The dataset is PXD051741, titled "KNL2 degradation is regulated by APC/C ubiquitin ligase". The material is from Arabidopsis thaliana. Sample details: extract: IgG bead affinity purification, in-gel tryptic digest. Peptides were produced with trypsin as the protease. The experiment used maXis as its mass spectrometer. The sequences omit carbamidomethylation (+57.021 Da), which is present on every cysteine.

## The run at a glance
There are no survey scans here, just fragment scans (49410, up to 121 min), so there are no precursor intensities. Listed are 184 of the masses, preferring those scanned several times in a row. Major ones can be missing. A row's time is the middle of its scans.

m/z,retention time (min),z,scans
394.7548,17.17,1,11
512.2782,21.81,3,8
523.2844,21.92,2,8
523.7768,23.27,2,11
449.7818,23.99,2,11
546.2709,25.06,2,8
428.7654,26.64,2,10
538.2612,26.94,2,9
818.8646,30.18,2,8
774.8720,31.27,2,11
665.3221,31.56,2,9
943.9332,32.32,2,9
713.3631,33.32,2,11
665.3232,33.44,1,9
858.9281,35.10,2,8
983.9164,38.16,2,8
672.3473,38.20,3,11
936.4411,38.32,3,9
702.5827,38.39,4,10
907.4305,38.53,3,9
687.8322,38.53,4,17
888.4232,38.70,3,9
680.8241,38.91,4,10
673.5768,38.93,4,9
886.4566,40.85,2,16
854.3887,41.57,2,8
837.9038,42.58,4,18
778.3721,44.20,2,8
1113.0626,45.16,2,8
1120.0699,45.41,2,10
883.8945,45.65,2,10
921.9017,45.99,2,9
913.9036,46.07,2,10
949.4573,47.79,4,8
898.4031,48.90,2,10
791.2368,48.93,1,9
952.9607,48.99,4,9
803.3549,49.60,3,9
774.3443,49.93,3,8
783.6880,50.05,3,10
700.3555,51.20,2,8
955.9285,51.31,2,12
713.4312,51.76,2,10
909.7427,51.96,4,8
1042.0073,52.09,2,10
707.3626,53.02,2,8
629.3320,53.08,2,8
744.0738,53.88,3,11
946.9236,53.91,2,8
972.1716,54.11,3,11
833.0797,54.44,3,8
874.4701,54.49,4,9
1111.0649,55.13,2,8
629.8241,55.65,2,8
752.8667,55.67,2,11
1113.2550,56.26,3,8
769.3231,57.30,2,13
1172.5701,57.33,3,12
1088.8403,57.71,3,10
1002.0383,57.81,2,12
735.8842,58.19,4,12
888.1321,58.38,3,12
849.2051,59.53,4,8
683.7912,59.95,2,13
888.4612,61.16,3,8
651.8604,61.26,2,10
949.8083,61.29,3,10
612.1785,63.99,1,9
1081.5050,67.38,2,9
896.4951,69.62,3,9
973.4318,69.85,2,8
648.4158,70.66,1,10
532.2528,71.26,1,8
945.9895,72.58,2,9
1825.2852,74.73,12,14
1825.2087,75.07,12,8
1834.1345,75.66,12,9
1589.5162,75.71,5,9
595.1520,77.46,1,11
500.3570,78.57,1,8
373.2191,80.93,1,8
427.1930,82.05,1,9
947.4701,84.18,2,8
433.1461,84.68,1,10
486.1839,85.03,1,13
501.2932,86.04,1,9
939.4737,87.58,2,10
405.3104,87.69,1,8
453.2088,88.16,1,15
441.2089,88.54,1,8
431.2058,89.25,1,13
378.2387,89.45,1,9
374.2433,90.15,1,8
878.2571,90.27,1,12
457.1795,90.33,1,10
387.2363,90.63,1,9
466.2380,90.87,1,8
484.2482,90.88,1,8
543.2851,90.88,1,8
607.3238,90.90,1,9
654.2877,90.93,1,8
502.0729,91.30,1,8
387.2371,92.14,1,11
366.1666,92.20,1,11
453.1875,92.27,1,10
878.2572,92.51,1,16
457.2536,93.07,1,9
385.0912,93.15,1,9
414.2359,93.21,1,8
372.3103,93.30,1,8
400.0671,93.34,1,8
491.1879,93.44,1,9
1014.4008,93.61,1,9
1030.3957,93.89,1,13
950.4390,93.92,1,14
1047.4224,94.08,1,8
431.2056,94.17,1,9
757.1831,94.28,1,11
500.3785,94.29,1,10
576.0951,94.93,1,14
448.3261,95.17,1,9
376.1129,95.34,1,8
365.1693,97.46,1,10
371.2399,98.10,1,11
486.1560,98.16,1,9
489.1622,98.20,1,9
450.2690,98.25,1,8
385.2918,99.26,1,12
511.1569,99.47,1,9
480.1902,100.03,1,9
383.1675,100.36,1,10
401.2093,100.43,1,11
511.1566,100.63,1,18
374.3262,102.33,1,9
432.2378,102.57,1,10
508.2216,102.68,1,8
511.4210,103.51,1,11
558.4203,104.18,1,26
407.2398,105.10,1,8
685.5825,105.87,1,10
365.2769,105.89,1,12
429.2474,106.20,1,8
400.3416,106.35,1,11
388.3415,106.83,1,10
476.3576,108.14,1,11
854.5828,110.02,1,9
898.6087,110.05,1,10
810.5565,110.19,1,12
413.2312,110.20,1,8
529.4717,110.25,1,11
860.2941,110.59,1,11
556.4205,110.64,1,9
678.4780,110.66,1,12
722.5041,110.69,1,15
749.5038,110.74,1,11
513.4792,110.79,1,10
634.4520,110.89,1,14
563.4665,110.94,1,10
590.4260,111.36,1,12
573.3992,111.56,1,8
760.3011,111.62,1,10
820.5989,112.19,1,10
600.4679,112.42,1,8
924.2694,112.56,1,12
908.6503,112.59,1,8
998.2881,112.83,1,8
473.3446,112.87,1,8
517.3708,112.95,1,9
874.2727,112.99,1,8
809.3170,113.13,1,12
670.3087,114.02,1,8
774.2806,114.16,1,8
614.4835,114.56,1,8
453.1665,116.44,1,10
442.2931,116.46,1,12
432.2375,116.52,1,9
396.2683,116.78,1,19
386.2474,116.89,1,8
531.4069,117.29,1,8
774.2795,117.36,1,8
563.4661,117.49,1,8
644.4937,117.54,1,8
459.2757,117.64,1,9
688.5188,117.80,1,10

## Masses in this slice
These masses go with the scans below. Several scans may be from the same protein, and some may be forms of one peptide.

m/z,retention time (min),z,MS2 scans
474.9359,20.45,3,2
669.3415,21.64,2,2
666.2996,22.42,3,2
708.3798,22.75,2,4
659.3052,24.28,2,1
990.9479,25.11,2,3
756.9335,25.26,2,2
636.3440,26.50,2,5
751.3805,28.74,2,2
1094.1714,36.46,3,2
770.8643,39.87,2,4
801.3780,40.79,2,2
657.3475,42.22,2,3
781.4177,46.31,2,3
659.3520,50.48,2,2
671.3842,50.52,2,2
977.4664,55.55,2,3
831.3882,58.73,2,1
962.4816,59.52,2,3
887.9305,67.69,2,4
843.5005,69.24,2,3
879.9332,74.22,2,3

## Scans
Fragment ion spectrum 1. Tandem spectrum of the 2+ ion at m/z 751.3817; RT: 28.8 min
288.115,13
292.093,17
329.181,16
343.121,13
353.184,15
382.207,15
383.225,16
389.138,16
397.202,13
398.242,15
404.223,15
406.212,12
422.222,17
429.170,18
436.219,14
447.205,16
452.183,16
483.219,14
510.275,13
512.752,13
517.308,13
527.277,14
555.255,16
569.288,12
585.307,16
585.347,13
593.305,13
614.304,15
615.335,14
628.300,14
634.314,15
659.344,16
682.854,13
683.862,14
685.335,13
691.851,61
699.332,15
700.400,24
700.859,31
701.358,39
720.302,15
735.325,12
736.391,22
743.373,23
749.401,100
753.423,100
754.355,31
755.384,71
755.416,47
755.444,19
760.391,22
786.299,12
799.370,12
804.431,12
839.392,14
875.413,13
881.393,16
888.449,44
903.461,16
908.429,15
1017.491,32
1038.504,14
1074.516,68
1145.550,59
Peptide call: SGVLAGEGADQIQTR, very strong, 99%
Annotated peaks: [(404.223, "y3+"), (436.219, "y8-NH3++"), (517.308, "y4+"), (760.391, "y6+"), (839.392, "b10-H2O+"), (888.449, "y8+"), (1017.491, "y9+"), (1074.516, "y10+"), (1145.550, "y11+")]

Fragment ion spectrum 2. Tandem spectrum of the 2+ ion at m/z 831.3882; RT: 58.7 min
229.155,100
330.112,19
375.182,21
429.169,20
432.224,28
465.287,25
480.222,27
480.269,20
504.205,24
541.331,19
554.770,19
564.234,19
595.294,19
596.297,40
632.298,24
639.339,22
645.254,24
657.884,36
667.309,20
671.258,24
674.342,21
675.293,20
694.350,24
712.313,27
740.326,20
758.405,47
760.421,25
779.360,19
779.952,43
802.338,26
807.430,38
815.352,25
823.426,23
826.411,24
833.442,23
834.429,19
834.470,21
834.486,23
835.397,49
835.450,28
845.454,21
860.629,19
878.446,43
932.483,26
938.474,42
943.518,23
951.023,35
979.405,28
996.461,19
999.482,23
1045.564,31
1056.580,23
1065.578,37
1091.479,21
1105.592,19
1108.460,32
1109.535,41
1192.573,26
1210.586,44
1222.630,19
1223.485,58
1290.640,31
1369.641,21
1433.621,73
Peptide call: VGGFAAEEAM(ox)EDPIPI, strong, 85% / anything else, very weak, 15%
Annotated peaks: [(229.155, "y2+"), (432.224, "b5+"), (632.298, "b7+"), (979.405, "b10+"), (1108.460, "b11+"), (1223.485, "b12+"), (1433.621, "b14+")]

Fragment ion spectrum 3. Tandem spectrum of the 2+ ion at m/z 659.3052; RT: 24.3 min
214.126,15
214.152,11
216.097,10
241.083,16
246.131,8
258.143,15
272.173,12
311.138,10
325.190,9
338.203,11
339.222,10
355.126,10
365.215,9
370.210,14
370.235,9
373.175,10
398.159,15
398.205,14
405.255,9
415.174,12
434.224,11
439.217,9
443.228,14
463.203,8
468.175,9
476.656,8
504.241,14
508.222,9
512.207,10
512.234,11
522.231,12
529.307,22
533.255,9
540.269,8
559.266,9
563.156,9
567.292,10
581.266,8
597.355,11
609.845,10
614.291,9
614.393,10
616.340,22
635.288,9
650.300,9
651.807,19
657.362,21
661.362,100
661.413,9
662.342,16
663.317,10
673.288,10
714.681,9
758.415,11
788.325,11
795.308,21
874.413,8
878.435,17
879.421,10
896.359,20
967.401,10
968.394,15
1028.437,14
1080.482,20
Peptide call: (pyro)-QAAGEDFSKEPR, strong, 90%
Annotated peaks: [(272.173, "y2+"), (311.138, "b4+"), (504.241, "y8++"), (529.307, "y4+"), (559.266, "y10-H2O++"), (616.340, "y5+"), (650.300, "precursor-H2O++"), (878.435, "y7+"), (1028.437, "b10-H2O+")]

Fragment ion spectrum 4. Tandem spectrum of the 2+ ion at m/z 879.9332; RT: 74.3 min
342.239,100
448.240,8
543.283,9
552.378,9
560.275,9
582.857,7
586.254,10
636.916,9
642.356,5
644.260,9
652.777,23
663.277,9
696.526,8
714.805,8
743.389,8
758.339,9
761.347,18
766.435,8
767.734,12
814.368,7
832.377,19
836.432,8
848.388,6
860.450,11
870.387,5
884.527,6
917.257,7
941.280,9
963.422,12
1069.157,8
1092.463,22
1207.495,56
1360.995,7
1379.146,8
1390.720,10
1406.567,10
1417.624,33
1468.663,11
Peptide call: VGGFAAEEAMEDPIPIL, strong, 90%
Annotated peaks: [(342.239, "y3+"), (552.378, "y5+"), (761.347, "b8+"), (814.368, "b9-H2O+"), (832.377, "b9+"), (963.422, "b10+"), (1092.463, "b11+"), (1207.495, "b12+"), (1417.624, "b14+")]

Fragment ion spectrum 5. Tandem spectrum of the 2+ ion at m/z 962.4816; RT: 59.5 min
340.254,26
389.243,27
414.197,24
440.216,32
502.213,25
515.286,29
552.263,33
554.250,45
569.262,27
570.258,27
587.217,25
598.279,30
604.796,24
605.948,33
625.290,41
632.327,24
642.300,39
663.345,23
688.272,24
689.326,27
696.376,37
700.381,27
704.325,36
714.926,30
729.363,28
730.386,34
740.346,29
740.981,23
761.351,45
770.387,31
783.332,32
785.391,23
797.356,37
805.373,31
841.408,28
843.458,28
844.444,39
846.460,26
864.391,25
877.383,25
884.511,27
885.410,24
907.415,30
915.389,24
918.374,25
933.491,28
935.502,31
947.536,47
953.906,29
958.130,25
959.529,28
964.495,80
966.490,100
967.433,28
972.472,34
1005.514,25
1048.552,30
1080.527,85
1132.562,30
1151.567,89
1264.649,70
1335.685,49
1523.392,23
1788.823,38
Peptide call: SSLETAALANDLIATYDR, strong, 90%
Annotated peaks: [(414.197, "internal LAND"), (554.250, "y4+"), (625.290, "y5+"), (642.300, "b7-H2O+"), (844.444, "b9+"), (966.490, "y8+"), (1080.527, "y9+"), (1151.567, "y10+"), (1264.649, "y11+"), (1335.685, "y12+")]

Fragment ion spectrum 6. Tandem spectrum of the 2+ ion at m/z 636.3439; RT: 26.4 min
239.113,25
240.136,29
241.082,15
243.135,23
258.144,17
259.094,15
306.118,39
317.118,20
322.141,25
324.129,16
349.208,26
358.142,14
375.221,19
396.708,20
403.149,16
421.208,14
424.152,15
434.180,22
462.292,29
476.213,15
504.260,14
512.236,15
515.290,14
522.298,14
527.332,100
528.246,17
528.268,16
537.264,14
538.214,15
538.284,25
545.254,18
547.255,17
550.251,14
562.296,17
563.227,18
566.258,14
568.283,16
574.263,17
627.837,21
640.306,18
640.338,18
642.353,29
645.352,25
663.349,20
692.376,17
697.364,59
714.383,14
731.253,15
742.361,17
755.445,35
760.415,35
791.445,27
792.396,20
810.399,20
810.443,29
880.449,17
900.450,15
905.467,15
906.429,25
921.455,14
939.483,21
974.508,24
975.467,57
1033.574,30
Peptide call: HTELVTELTTK, very strong, 99%
Annotated peaks: [(239.113, "b2+"), (349.208, "y3+"), (462.292, "y4+"), (562.296, "b5-H2O+"), (627.837, "precursor-NH3++"), (663.349, "b6-H2O+"), (692.376, "y6+"), (791.445, "y7+"), (792.396, "b7-H2O+"), (810.399, "b7+"), (905.467, "b8-H2O+"), (1033.574, "y9+")]

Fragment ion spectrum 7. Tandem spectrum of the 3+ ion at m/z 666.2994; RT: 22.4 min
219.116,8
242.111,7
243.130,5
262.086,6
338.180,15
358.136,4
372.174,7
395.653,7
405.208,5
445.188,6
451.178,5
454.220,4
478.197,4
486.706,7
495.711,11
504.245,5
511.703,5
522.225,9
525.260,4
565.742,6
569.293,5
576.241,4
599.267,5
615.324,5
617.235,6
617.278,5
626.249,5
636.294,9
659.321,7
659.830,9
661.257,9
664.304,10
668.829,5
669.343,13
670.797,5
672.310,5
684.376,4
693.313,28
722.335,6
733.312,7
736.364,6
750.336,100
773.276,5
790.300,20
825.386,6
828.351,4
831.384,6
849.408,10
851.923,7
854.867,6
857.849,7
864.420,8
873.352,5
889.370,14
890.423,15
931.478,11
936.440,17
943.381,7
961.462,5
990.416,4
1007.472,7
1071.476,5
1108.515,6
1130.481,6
Peptide call: M(ox)VGENNEVTASVGGGSSGNSK, very strong, 99%
Annotated peaks: [(219.116, "a2+"), (358.136, "internal ENN"), (405.208, "y4+"), (504.245, "y12++"), (636.294, "y7+"), (661.257, "b6+"), (668.829, "y15++"), (693.313, "y8+"), (733.312, "y9-NH3+"), (750.336, "y9+"), (773.276, "b7-NH3+"), (790.300, "b7+"), (831.384, "y10-H2O+"), (849.408, "y10+"), (889.370, "b8+"), (936.440, "y11+"), (990.416, "b9+"), (1007.472, "y12+"), (1108.515, "y13+"), (1130.481, "b11-H2O+")]

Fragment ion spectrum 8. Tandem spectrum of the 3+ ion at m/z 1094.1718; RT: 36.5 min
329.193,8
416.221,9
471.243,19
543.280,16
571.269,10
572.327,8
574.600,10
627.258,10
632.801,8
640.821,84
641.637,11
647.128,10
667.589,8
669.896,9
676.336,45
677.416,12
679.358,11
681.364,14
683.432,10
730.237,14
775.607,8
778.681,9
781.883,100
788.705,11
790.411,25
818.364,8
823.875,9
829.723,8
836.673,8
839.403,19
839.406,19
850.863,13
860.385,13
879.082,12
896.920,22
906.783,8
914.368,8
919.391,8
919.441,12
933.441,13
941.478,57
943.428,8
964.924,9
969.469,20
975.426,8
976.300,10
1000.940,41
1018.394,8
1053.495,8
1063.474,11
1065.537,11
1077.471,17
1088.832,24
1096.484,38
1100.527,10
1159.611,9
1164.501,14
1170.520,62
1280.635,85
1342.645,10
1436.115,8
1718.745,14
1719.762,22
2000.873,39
Peptide call: VREELYFQNYM(ox)NDPNAPGGQPATQQSGPR, strong, 90%
Annotated peaks: [(329.193, "y3+"), (416.221, "y4+"), (471.243, "y9++"), (640.821, "y13++"), (676.336, "y14++"), (781.883, "y16++"), (790.411, "b6+"), (839.403, "y17++"), (850.863, "b13-H2O++"), (941.478, "y9+"), (1000.940, "b16++"), (1065.537, "b8+"), (1170.520, "b20++"), (1280.635, "y13+"), (1342.645, "b10+"), (1718.745, "b13+"), (1719.762, "b13+ isotope"), (2000.873, "b16+")]

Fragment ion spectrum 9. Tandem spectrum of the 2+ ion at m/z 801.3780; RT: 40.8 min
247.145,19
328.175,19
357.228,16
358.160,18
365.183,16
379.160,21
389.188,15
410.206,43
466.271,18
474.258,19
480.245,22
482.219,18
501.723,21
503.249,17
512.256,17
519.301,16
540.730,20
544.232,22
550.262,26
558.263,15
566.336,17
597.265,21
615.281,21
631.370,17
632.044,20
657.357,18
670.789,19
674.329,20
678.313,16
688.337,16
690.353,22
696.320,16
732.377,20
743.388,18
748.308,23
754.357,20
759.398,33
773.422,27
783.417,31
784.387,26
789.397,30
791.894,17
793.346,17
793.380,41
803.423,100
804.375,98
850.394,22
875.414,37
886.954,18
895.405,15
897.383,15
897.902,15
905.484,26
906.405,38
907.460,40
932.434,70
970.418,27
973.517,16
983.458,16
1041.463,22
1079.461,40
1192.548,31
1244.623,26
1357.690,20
Peptide call: FVYLM(ox)GADDVNVDK, strong, 90%
Annotated peaks: [(247.145, "b2+"), (389.188, "internal LM(ox)GA"), (410.206, "b3+"), (678.313, "y12++"), (804.375, "y7+"), (875.414, "y8+"), (895.405, "b8-H2O+"), (932.434, "y9+"), (1079.461, "y10+"), (1192.548, "y11+")]

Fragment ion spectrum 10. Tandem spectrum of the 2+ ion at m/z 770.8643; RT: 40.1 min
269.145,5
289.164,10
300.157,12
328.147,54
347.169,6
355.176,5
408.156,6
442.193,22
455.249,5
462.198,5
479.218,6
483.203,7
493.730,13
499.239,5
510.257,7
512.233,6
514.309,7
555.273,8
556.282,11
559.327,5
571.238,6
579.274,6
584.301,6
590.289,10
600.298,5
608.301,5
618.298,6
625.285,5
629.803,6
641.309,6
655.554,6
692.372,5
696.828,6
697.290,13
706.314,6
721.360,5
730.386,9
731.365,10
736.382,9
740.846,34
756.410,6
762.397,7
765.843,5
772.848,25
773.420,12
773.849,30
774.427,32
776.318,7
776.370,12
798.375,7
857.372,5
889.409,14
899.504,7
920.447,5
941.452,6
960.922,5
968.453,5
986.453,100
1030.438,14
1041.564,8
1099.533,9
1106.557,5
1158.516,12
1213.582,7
Peptide call: (ac)-ADVNLPPSDSVDNR, strong, 90%
Annotated peaks: [(289.164, "y2+"), (300.157, "a3+"), (328.147, "b3+"), (442.193, "b4+"), (493.730, "y9++"), (555.273, "b5+"), (590.289, "y5+"), (731.365, "b7-H2O+"), (889.409, "y8+"), (968.453, "y9-H2O+"), (986.453, "y9+"), (1099.533, "y10+"), (1213.582, "y11+")]

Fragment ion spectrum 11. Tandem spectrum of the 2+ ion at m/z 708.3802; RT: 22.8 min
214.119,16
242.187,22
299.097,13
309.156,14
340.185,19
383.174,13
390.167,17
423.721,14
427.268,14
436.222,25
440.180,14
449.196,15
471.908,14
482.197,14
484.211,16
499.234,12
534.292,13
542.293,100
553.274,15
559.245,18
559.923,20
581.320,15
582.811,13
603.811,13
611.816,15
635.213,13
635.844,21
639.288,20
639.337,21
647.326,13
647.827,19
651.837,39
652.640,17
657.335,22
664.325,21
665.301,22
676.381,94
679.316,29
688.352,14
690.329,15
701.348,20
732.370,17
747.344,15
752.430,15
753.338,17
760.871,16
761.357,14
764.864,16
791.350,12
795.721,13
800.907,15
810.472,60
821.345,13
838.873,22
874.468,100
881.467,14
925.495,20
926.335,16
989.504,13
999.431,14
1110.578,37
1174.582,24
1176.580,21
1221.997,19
Peptide call: LKGQDPLEVM(ox)AAK, very strong, 99%
Annotated peaks: [(242.187, "b2+"), (340.185, "internal PLE"), (427.268, "b4+"), (436.222, "y4+"), (542.293, "b5+"), (639.337, "b6+"), (651.837, "y12++"), (664.325, "y6+"), (676.381, "precursor-CH4SO++"), (752.430, "b7+"), (810.472, "y8-CH4SO+"), (874.468, "y8+"), (881.467, "b8+"), (925.495, "y9-CH4SO+"), (989.504, "y9+"), (1110.578, "y11-CH4SO+"), (1174.582, "y11+")]

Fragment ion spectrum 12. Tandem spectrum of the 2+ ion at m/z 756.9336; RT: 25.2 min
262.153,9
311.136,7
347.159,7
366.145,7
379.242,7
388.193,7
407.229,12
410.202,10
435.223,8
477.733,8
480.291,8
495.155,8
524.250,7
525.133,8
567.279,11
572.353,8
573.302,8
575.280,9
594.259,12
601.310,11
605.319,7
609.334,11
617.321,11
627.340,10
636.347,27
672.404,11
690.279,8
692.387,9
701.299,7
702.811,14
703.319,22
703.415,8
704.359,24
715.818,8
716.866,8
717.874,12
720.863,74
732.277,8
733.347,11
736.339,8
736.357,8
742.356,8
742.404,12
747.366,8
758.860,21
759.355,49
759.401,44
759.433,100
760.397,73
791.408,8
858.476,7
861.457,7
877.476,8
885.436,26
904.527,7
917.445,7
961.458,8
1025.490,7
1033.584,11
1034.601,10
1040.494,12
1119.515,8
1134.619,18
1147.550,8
Against scan 6, the neutral mass is about 241.18 Da heavier. Recurring here: that scan's y6+ and y9+. Moved by the same mass: scan 6's b2+ to 480.291 (b4+ here).
Peptide call: LKHTELVTELTTK, strong, 90%
Annotated peaks: [(379.242, "b3+"), (480.291, "b4+"), (609.334, "b5+"), (627.340, "y11-H2O++"), (636.347, "y11++"), (692.387, "y6+"), (904.527, "y8+"), (1033.584, "y9+"), (1134.619, "y10+")]

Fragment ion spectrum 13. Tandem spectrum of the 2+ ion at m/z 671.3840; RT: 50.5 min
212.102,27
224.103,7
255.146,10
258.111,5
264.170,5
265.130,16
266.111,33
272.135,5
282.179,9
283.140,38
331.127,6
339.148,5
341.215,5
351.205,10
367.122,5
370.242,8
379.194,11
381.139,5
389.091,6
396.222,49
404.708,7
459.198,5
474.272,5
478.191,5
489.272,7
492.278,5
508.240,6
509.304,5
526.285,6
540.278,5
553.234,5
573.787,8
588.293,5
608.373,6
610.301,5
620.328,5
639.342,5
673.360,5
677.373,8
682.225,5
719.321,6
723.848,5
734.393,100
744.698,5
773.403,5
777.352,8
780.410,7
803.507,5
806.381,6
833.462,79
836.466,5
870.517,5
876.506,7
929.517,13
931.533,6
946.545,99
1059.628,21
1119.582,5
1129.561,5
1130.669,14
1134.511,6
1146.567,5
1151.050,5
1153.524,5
Peptide call: NPAIIVGAGLFNR, very strong, 99%
Annotated peaks: [(212.102, "b2+"), (255.146, "a3+"), (265.130, "b3-H2O+"), (266.111, "b3-NH3+"), (272.135, "y2-NH3+"), (282.179, "internal PAI"), (283.140, "b3+"), (341.215, "internal IVGA"), (379.194, "b4-NH3+"), (396.222, "b4+"), (492.278, "b5-NH3+"), (509.304, "b5+"), (608.373, "b6+"), (677.373, "y6+"), (734.393, "y7+"), (833.462, "y8+"), (929.517, "y9-NH3+"), (946.545, "y9+"), (1059.628, "y10+"), (1130.669, "y11+")]

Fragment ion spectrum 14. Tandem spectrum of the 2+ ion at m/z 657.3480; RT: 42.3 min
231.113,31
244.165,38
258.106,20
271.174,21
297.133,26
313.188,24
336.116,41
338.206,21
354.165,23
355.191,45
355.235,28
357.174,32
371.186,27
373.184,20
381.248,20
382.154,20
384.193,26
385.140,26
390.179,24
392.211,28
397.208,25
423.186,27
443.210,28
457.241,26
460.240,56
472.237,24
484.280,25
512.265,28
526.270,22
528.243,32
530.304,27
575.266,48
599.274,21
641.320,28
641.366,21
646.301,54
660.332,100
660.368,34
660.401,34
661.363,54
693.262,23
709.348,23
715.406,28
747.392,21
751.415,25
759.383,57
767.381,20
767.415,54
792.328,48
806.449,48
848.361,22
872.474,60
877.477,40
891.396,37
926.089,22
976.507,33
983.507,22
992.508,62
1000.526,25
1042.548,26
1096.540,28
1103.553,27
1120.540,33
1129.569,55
Peptide call: ALEQLLADSEPK, very strong, 99%
Annotated peaks: [(244.165, "y2+"), (355.191, "y3-H2O+"), (355.235, "internal QLL"), (371.186, "y7-H2O++"), (443.210, "y4-NH3+"), (460.240, "y4+"), (575.266, "y5+"), (646.301, "y6+"), (759.383, "y7+"), (872.474, "y8+"), (983.507, "y9-NH3+"), (1000.526, "y9+"), (1129.569, "y10+")]

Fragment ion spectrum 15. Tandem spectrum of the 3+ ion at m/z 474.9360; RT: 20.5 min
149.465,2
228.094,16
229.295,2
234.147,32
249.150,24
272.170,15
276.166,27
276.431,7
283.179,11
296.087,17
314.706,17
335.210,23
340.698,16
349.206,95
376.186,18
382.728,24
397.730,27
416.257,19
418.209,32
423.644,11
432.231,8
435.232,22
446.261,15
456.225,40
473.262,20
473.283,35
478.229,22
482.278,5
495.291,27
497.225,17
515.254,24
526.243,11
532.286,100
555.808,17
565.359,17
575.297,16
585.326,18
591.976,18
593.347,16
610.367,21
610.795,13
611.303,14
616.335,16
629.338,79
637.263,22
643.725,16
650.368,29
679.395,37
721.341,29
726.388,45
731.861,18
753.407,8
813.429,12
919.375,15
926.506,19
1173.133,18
Peptide call: RRPSLSPPPPYR, very strong, 99%
Annotated peaks: [(249.150, "b4++"), (340.698, "b6-NH3++"), (349.206, "b6++"), (397.730, "b7++"), (418.209, "y3-NH3+"), (435.232, "y3+"), (446.261, "b8++"), (515.254, "y4-NH3+"), (532.286, "y4+"), (555.808, "y10++"), (593.347, "b5-NH3+"), (610.367, "b5+"), (616.335, "b11-NH3++"), (629.338, "y5+"), (679.395, "b6-H2O+"), (726.388, "y6+"), (813.429, "y7+"), (926.506, "y8+")]

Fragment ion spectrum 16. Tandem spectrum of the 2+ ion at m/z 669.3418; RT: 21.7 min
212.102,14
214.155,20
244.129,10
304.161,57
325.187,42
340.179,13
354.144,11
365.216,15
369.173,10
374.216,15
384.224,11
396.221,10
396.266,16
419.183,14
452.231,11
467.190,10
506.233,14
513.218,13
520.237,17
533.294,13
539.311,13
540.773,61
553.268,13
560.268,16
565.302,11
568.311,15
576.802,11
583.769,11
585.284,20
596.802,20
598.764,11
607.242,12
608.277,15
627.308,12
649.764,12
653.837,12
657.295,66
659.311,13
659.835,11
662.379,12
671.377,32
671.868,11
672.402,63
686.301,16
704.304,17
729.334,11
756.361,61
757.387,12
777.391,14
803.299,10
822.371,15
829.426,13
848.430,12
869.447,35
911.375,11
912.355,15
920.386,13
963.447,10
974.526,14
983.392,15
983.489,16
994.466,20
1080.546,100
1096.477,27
Peptide call: SVAPNLVHTDER, very strong, 99%
Annotated peaks: [(304.161, "y2+"), (325.187, "internal PNL"), (396.221, "internal APNL"), (419.183, "y3+"), (520.237, "y4+"), (540.773, "y9++"), (565.302, "b6-NH3+"), (657.295, "y5+"), (756.361, "y6+"), (869.447, "y7+"), (983.489, "y8+"), (1080.546, "y9+")]

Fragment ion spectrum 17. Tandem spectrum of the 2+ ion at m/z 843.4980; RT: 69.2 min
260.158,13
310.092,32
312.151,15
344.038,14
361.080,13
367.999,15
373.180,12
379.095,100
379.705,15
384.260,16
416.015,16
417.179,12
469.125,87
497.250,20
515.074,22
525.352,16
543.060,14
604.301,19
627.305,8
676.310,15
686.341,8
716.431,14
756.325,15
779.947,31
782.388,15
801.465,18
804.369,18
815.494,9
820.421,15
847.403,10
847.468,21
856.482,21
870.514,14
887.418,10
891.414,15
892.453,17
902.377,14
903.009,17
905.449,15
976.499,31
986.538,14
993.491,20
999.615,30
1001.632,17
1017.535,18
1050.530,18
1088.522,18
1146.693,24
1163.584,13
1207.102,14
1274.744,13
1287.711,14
Peptide call: IANIQFAIVAINALSK, strong, 90%
Annotated peaks: [(716.431, "y7+"), (815.494, "y8+"), (999.615, "y10+"), (1146.693, "y11+"), (1274.744, "y12+")]

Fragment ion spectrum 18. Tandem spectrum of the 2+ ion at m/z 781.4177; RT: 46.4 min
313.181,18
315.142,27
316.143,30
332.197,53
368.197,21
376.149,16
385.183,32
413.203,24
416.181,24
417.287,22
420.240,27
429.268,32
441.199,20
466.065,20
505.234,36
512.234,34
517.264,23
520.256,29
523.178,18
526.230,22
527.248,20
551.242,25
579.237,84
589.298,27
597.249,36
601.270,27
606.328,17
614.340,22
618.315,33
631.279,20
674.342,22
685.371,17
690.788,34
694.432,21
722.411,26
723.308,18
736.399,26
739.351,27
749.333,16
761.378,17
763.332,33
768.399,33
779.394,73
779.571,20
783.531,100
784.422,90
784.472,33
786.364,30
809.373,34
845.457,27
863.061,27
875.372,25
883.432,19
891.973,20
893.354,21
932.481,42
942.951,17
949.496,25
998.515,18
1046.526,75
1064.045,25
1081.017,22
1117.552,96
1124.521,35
Peptide call: LAFIANSVQIADGSR, very strong, 99%
Annotated peaks: [(332.197, "b3+"), (416.181, "y4-H2O+"), (505.234, "y5+"), (618.315, "y6+"), (845.457, "y8+"), (932.481, "y9+"), (1046.526, "y10+"), (1117.552, "y11+")]

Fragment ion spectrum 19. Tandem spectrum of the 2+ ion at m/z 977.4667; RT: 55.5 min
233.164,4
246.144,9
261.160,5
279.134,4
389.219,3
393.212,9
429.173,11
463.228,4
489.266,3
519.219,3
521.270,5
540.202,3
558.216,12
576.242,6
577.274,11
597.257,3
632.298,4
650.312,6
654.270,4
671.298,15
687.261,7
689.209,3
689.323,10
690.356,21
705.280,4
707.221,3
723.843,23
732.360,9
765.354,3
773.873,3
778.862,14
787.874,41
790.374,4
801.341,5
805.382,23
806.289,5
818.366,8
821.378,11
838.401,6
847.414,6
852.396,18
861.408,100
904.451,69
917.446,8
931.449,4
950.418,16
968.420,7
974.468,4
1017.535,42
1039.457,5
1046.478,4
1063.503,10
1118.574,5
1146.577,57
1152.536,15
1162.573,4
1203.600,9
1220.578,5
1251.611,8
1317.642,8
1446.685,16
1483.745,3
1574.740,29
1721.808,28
Peptide call: FVIEMNPSFISDDTPNK, weak, 60% / anything else, weak, 40%
Annotated peaks: [(261.160, "y2+"), (489.266, "b4+"), (671.298, "y6-H2O+"), (689.323, "y6+"), (1220.578, "y11+")]

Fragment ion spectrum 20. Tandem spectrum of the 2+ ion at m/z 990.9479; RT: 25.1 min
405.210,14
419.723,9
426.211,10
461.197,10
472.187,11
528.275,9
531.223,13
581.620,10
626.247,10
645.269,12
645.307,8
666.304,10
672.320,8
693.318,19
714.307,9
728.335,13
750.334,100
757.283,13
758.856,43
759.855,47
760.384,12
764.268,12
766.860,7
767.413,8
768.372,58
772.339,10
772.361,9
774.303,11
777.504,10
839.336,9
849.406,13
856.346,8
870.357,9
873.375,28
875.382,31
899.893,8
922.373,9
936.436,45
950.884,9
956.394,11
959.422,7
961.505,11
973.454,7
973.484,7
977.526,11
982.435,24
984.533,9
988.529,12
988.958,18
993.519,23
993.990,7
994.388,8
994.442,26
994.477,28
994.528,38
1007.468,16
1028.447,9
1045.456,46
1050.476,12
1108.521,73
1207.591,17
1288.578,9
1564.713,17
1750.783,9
Against scan 7, the neutral mass is about 16.00 Da lighter. Recurring here: scan 7's y4+, y8+, y9+, y10+, y11+, y12+ and y13+. Shifted by that mass: scan 7's b6+ to 645.269, b7+ to 774.303, b8+ to 873.375.
Peptide call: MVGENNEVTASVGGGSSGNSK, very strong, 99%
Annotated peaks: [(405.210, "y4+"), (531.223, "b5+"), (645.269, "b6+"), (693.318, "y8+"), (750.334, "y9+"), (757.283, "b7-NH3+"), (774.303, "b7+"), (849.406, "y10+"), (856.346, "b8-NH3+"), (873.375, "b8+"), (936.436, "y11+"), (982.435, "precursor-NH3++"), (1007.468, "y12+"), (1028.447, "b10-NH3+"), (1045.456, "b10+"), (1108.521, "y13+"), (1207.591, "y14+"), (1288.578, "b13+"), (1564.713, "y17+"), (1750.783, "y19+")]

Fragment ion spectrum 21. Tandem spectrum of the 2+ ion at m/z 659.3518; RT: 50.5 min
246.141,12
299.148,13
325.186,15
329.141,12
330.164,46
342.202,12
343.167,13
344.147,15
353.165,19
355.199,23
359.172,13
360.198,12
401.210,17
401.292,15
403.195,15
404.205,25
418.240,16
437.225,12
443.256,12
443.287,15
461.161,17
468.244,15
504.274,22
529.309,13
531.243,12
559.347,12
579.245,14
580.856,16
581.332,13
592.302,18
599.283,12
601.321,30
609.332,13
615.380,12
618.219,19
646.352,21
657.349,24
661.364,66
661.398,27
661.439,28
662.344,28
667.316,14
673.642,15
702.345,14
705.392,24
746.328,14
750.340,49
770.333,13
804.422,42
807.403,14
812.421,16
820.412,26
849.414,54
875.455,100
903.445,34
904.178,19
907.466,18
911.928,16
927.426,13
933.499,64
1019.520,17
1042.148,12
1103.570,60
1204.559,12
Peptide call: TLDLASALDVGSR, very strong, 99%
Annotated peaks: [(330.164, "b3+"), (342.202, "internal LDL"), (401.210, "y4-NH3+"), (418.240, "y4+"), (443.256, "b4+"), (601.321, "b6+"), (646.352, "y6+"), (804.422, "y8+"), (875.455, "y9+"), (1103.570, "y11+")]

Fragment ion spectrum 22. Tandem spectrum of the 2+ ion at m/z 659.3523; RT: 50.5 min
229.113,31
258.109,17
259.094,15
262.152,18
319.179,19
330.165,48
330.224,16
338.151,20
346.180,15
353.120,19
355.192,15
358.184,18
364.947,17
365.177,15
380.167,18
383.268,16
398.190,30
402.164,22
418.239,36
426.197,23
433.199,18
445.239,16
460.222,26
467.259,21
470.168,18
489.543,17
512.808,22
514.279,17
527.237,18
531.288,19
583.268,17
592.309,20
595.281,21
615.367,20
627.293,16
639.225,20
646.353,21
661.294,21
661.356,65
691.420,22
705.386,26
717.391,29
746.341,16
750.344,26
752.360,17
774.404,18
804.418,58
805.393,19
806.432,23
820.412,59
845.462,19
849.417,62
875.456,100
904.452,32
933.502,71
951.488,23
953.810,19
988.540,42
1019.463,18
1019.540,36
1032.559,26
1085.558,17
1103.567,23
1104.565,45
The same precursor as scan 21 and at about the same time. Recurring here: that scan's b3+, y4+, y6+, y8+, y9+ and y11+.
Peptide call: TLDLASALDVGSR, very strong, 99%
Annotated peaks: [(262.152, "y2+"), (330.165, "b3+"), (418.239, "y4+"), (646.353, "y6+"), (717.391, "y7+"), (804.418, "y8+"), (875.456, "y9+"), (988.540, "y10+"), (1085.558, "y11-H2O+"), (1103.567, "y11+")]

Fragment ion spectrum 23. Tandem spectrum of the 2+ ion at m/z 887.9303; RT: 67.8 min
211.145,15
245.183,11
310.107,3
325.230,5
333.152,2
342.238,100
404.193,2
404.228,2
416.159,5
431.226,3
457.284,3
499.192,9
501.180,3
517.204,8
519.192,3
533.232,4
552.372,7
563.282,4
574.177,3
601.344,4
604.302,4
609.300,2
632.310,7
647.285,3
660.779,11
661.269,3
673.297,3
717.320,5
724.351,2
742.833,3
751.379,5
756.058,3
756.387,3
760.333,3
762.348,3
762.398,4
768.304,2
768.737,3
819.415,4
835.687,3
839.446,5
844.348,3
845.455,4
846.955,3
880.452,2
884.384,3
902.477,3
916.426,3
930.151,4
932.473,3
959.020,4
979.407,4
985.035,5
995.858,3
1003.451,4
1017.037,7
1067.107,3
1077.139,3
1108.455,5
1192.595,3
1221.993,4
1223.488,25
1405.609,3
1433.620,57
Relative to scan 4, this peptide measures about 15.99 Da heavier. Shared peaks include scan 4's y3+ and y5+. Moved by the same mass: scan 4's b10+ to 979.407, b11+ to 1108.455, b12+ to 1223.488, b14+ to 1433.620.
Peptide call: VGGFAAEEAM(ox)EDPIPIL, strong, 90%
Annotated peaks: [(211.145, "internal PI"), (245.183, "y2+"), (333.152, "internal GGFA"), (342.238, "y3+"), (552.372, "y5+"), (604.302, "a7+"), (632.310, "b7+"), (979.407, "b10+"), (1108.455, "b11+"), (1223.488, "b12+"), (1433.620, "b14+")]

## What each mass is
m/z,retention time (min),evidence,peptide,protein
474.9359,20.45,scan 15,RRPSLSPPPPYR,SE
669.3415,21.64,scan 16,SVAPNLVHTDER,EMB1467
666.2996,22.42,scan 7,M(ox)VGENNEVTASVGGGSSGNSK,CLPC2
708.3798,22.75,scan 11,LKGQDPLEVM(ox)AAK,SE
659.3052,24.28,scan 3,(pyro)-QAAGEDFSKEPR,Uncharacterized protein (A0A178V8C7)
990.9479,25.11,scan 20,MVGENNEVTASVGGGSSGNSK,CLPC2
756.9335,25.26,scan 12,LKHTELVTELTTK,SE
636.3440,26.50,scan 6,HTELVTELTTK,SE
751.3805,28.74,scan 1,SGVLAGEGADQIQTR,FAR1
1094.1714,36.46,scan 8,VREELYFQNYM(ox)NDPNAPGGQPATQQSGPR,SE
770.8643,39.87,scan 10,(ac)-ADVNLPPSDSVDNR,SE
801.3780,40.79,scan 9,FVYLM(ox)GADDVNVDK,EMB1467
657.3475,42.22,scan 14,ALEQLLADSEPK,PSD
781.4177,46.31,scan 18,LAFIANSVQIADGSR,MCM6
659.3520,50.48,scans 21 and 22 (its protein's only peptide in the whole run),TLDLASALDVGSR,ATHB-8 (rests on one peptide)
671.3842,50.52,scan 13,NPAIIVGAGLFNR,EMB1467
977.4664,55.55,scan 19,FVIEMNPSFISDDTPNK (uncertain),"MCM6, if the peptide is right"
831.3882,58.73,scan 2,VGGFAAEEAM(ox)EDPIPI,CLPC2
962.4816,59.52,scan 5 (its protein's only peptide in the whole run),SSLETAALANDLIATYDR,ASY2 (rests on one peptide)
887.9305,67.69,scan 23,VGGFAAEEAM(ox)EDPIPIL,CLPC2
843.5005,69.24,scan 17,IANIQFAIVAINALSK,PSD
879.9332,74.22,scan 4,VGGFAAEEAMEDPIPIL,CLPC2

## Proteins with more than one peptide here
- Scans 2, 4, 7, 20 and 23: 3 peptides of Chaperone protein ClpC2, chloroplastic (CLPC2, Q9SXJ7). These scans cover residues 254-274 and 936-952 of its 952 residues.
- Scans 6, 8, 10, 11, 12 and 15: 6 peptides of Serrate RNA effector molecule (SE, Q9ZVD0). These scans cover residues 2-15, 87-98, 459-471 and 521-562 of its 720 residues.
- Scans 9, 13 and 16: 3 peptides of NADH dehydrogenase [ubiquinone] iron-sulfur protein 1, mitochondrial (EMB1467, Q9FGI6). These scans cover residues 511-523, 580-593 and 682-693 of its 748 residues.
- Scans 14 and 17: 2 peptides of Exportin-T (PSD, Q7PC79). These scans cover residues 654-669 and 733-744 of its 988 residues.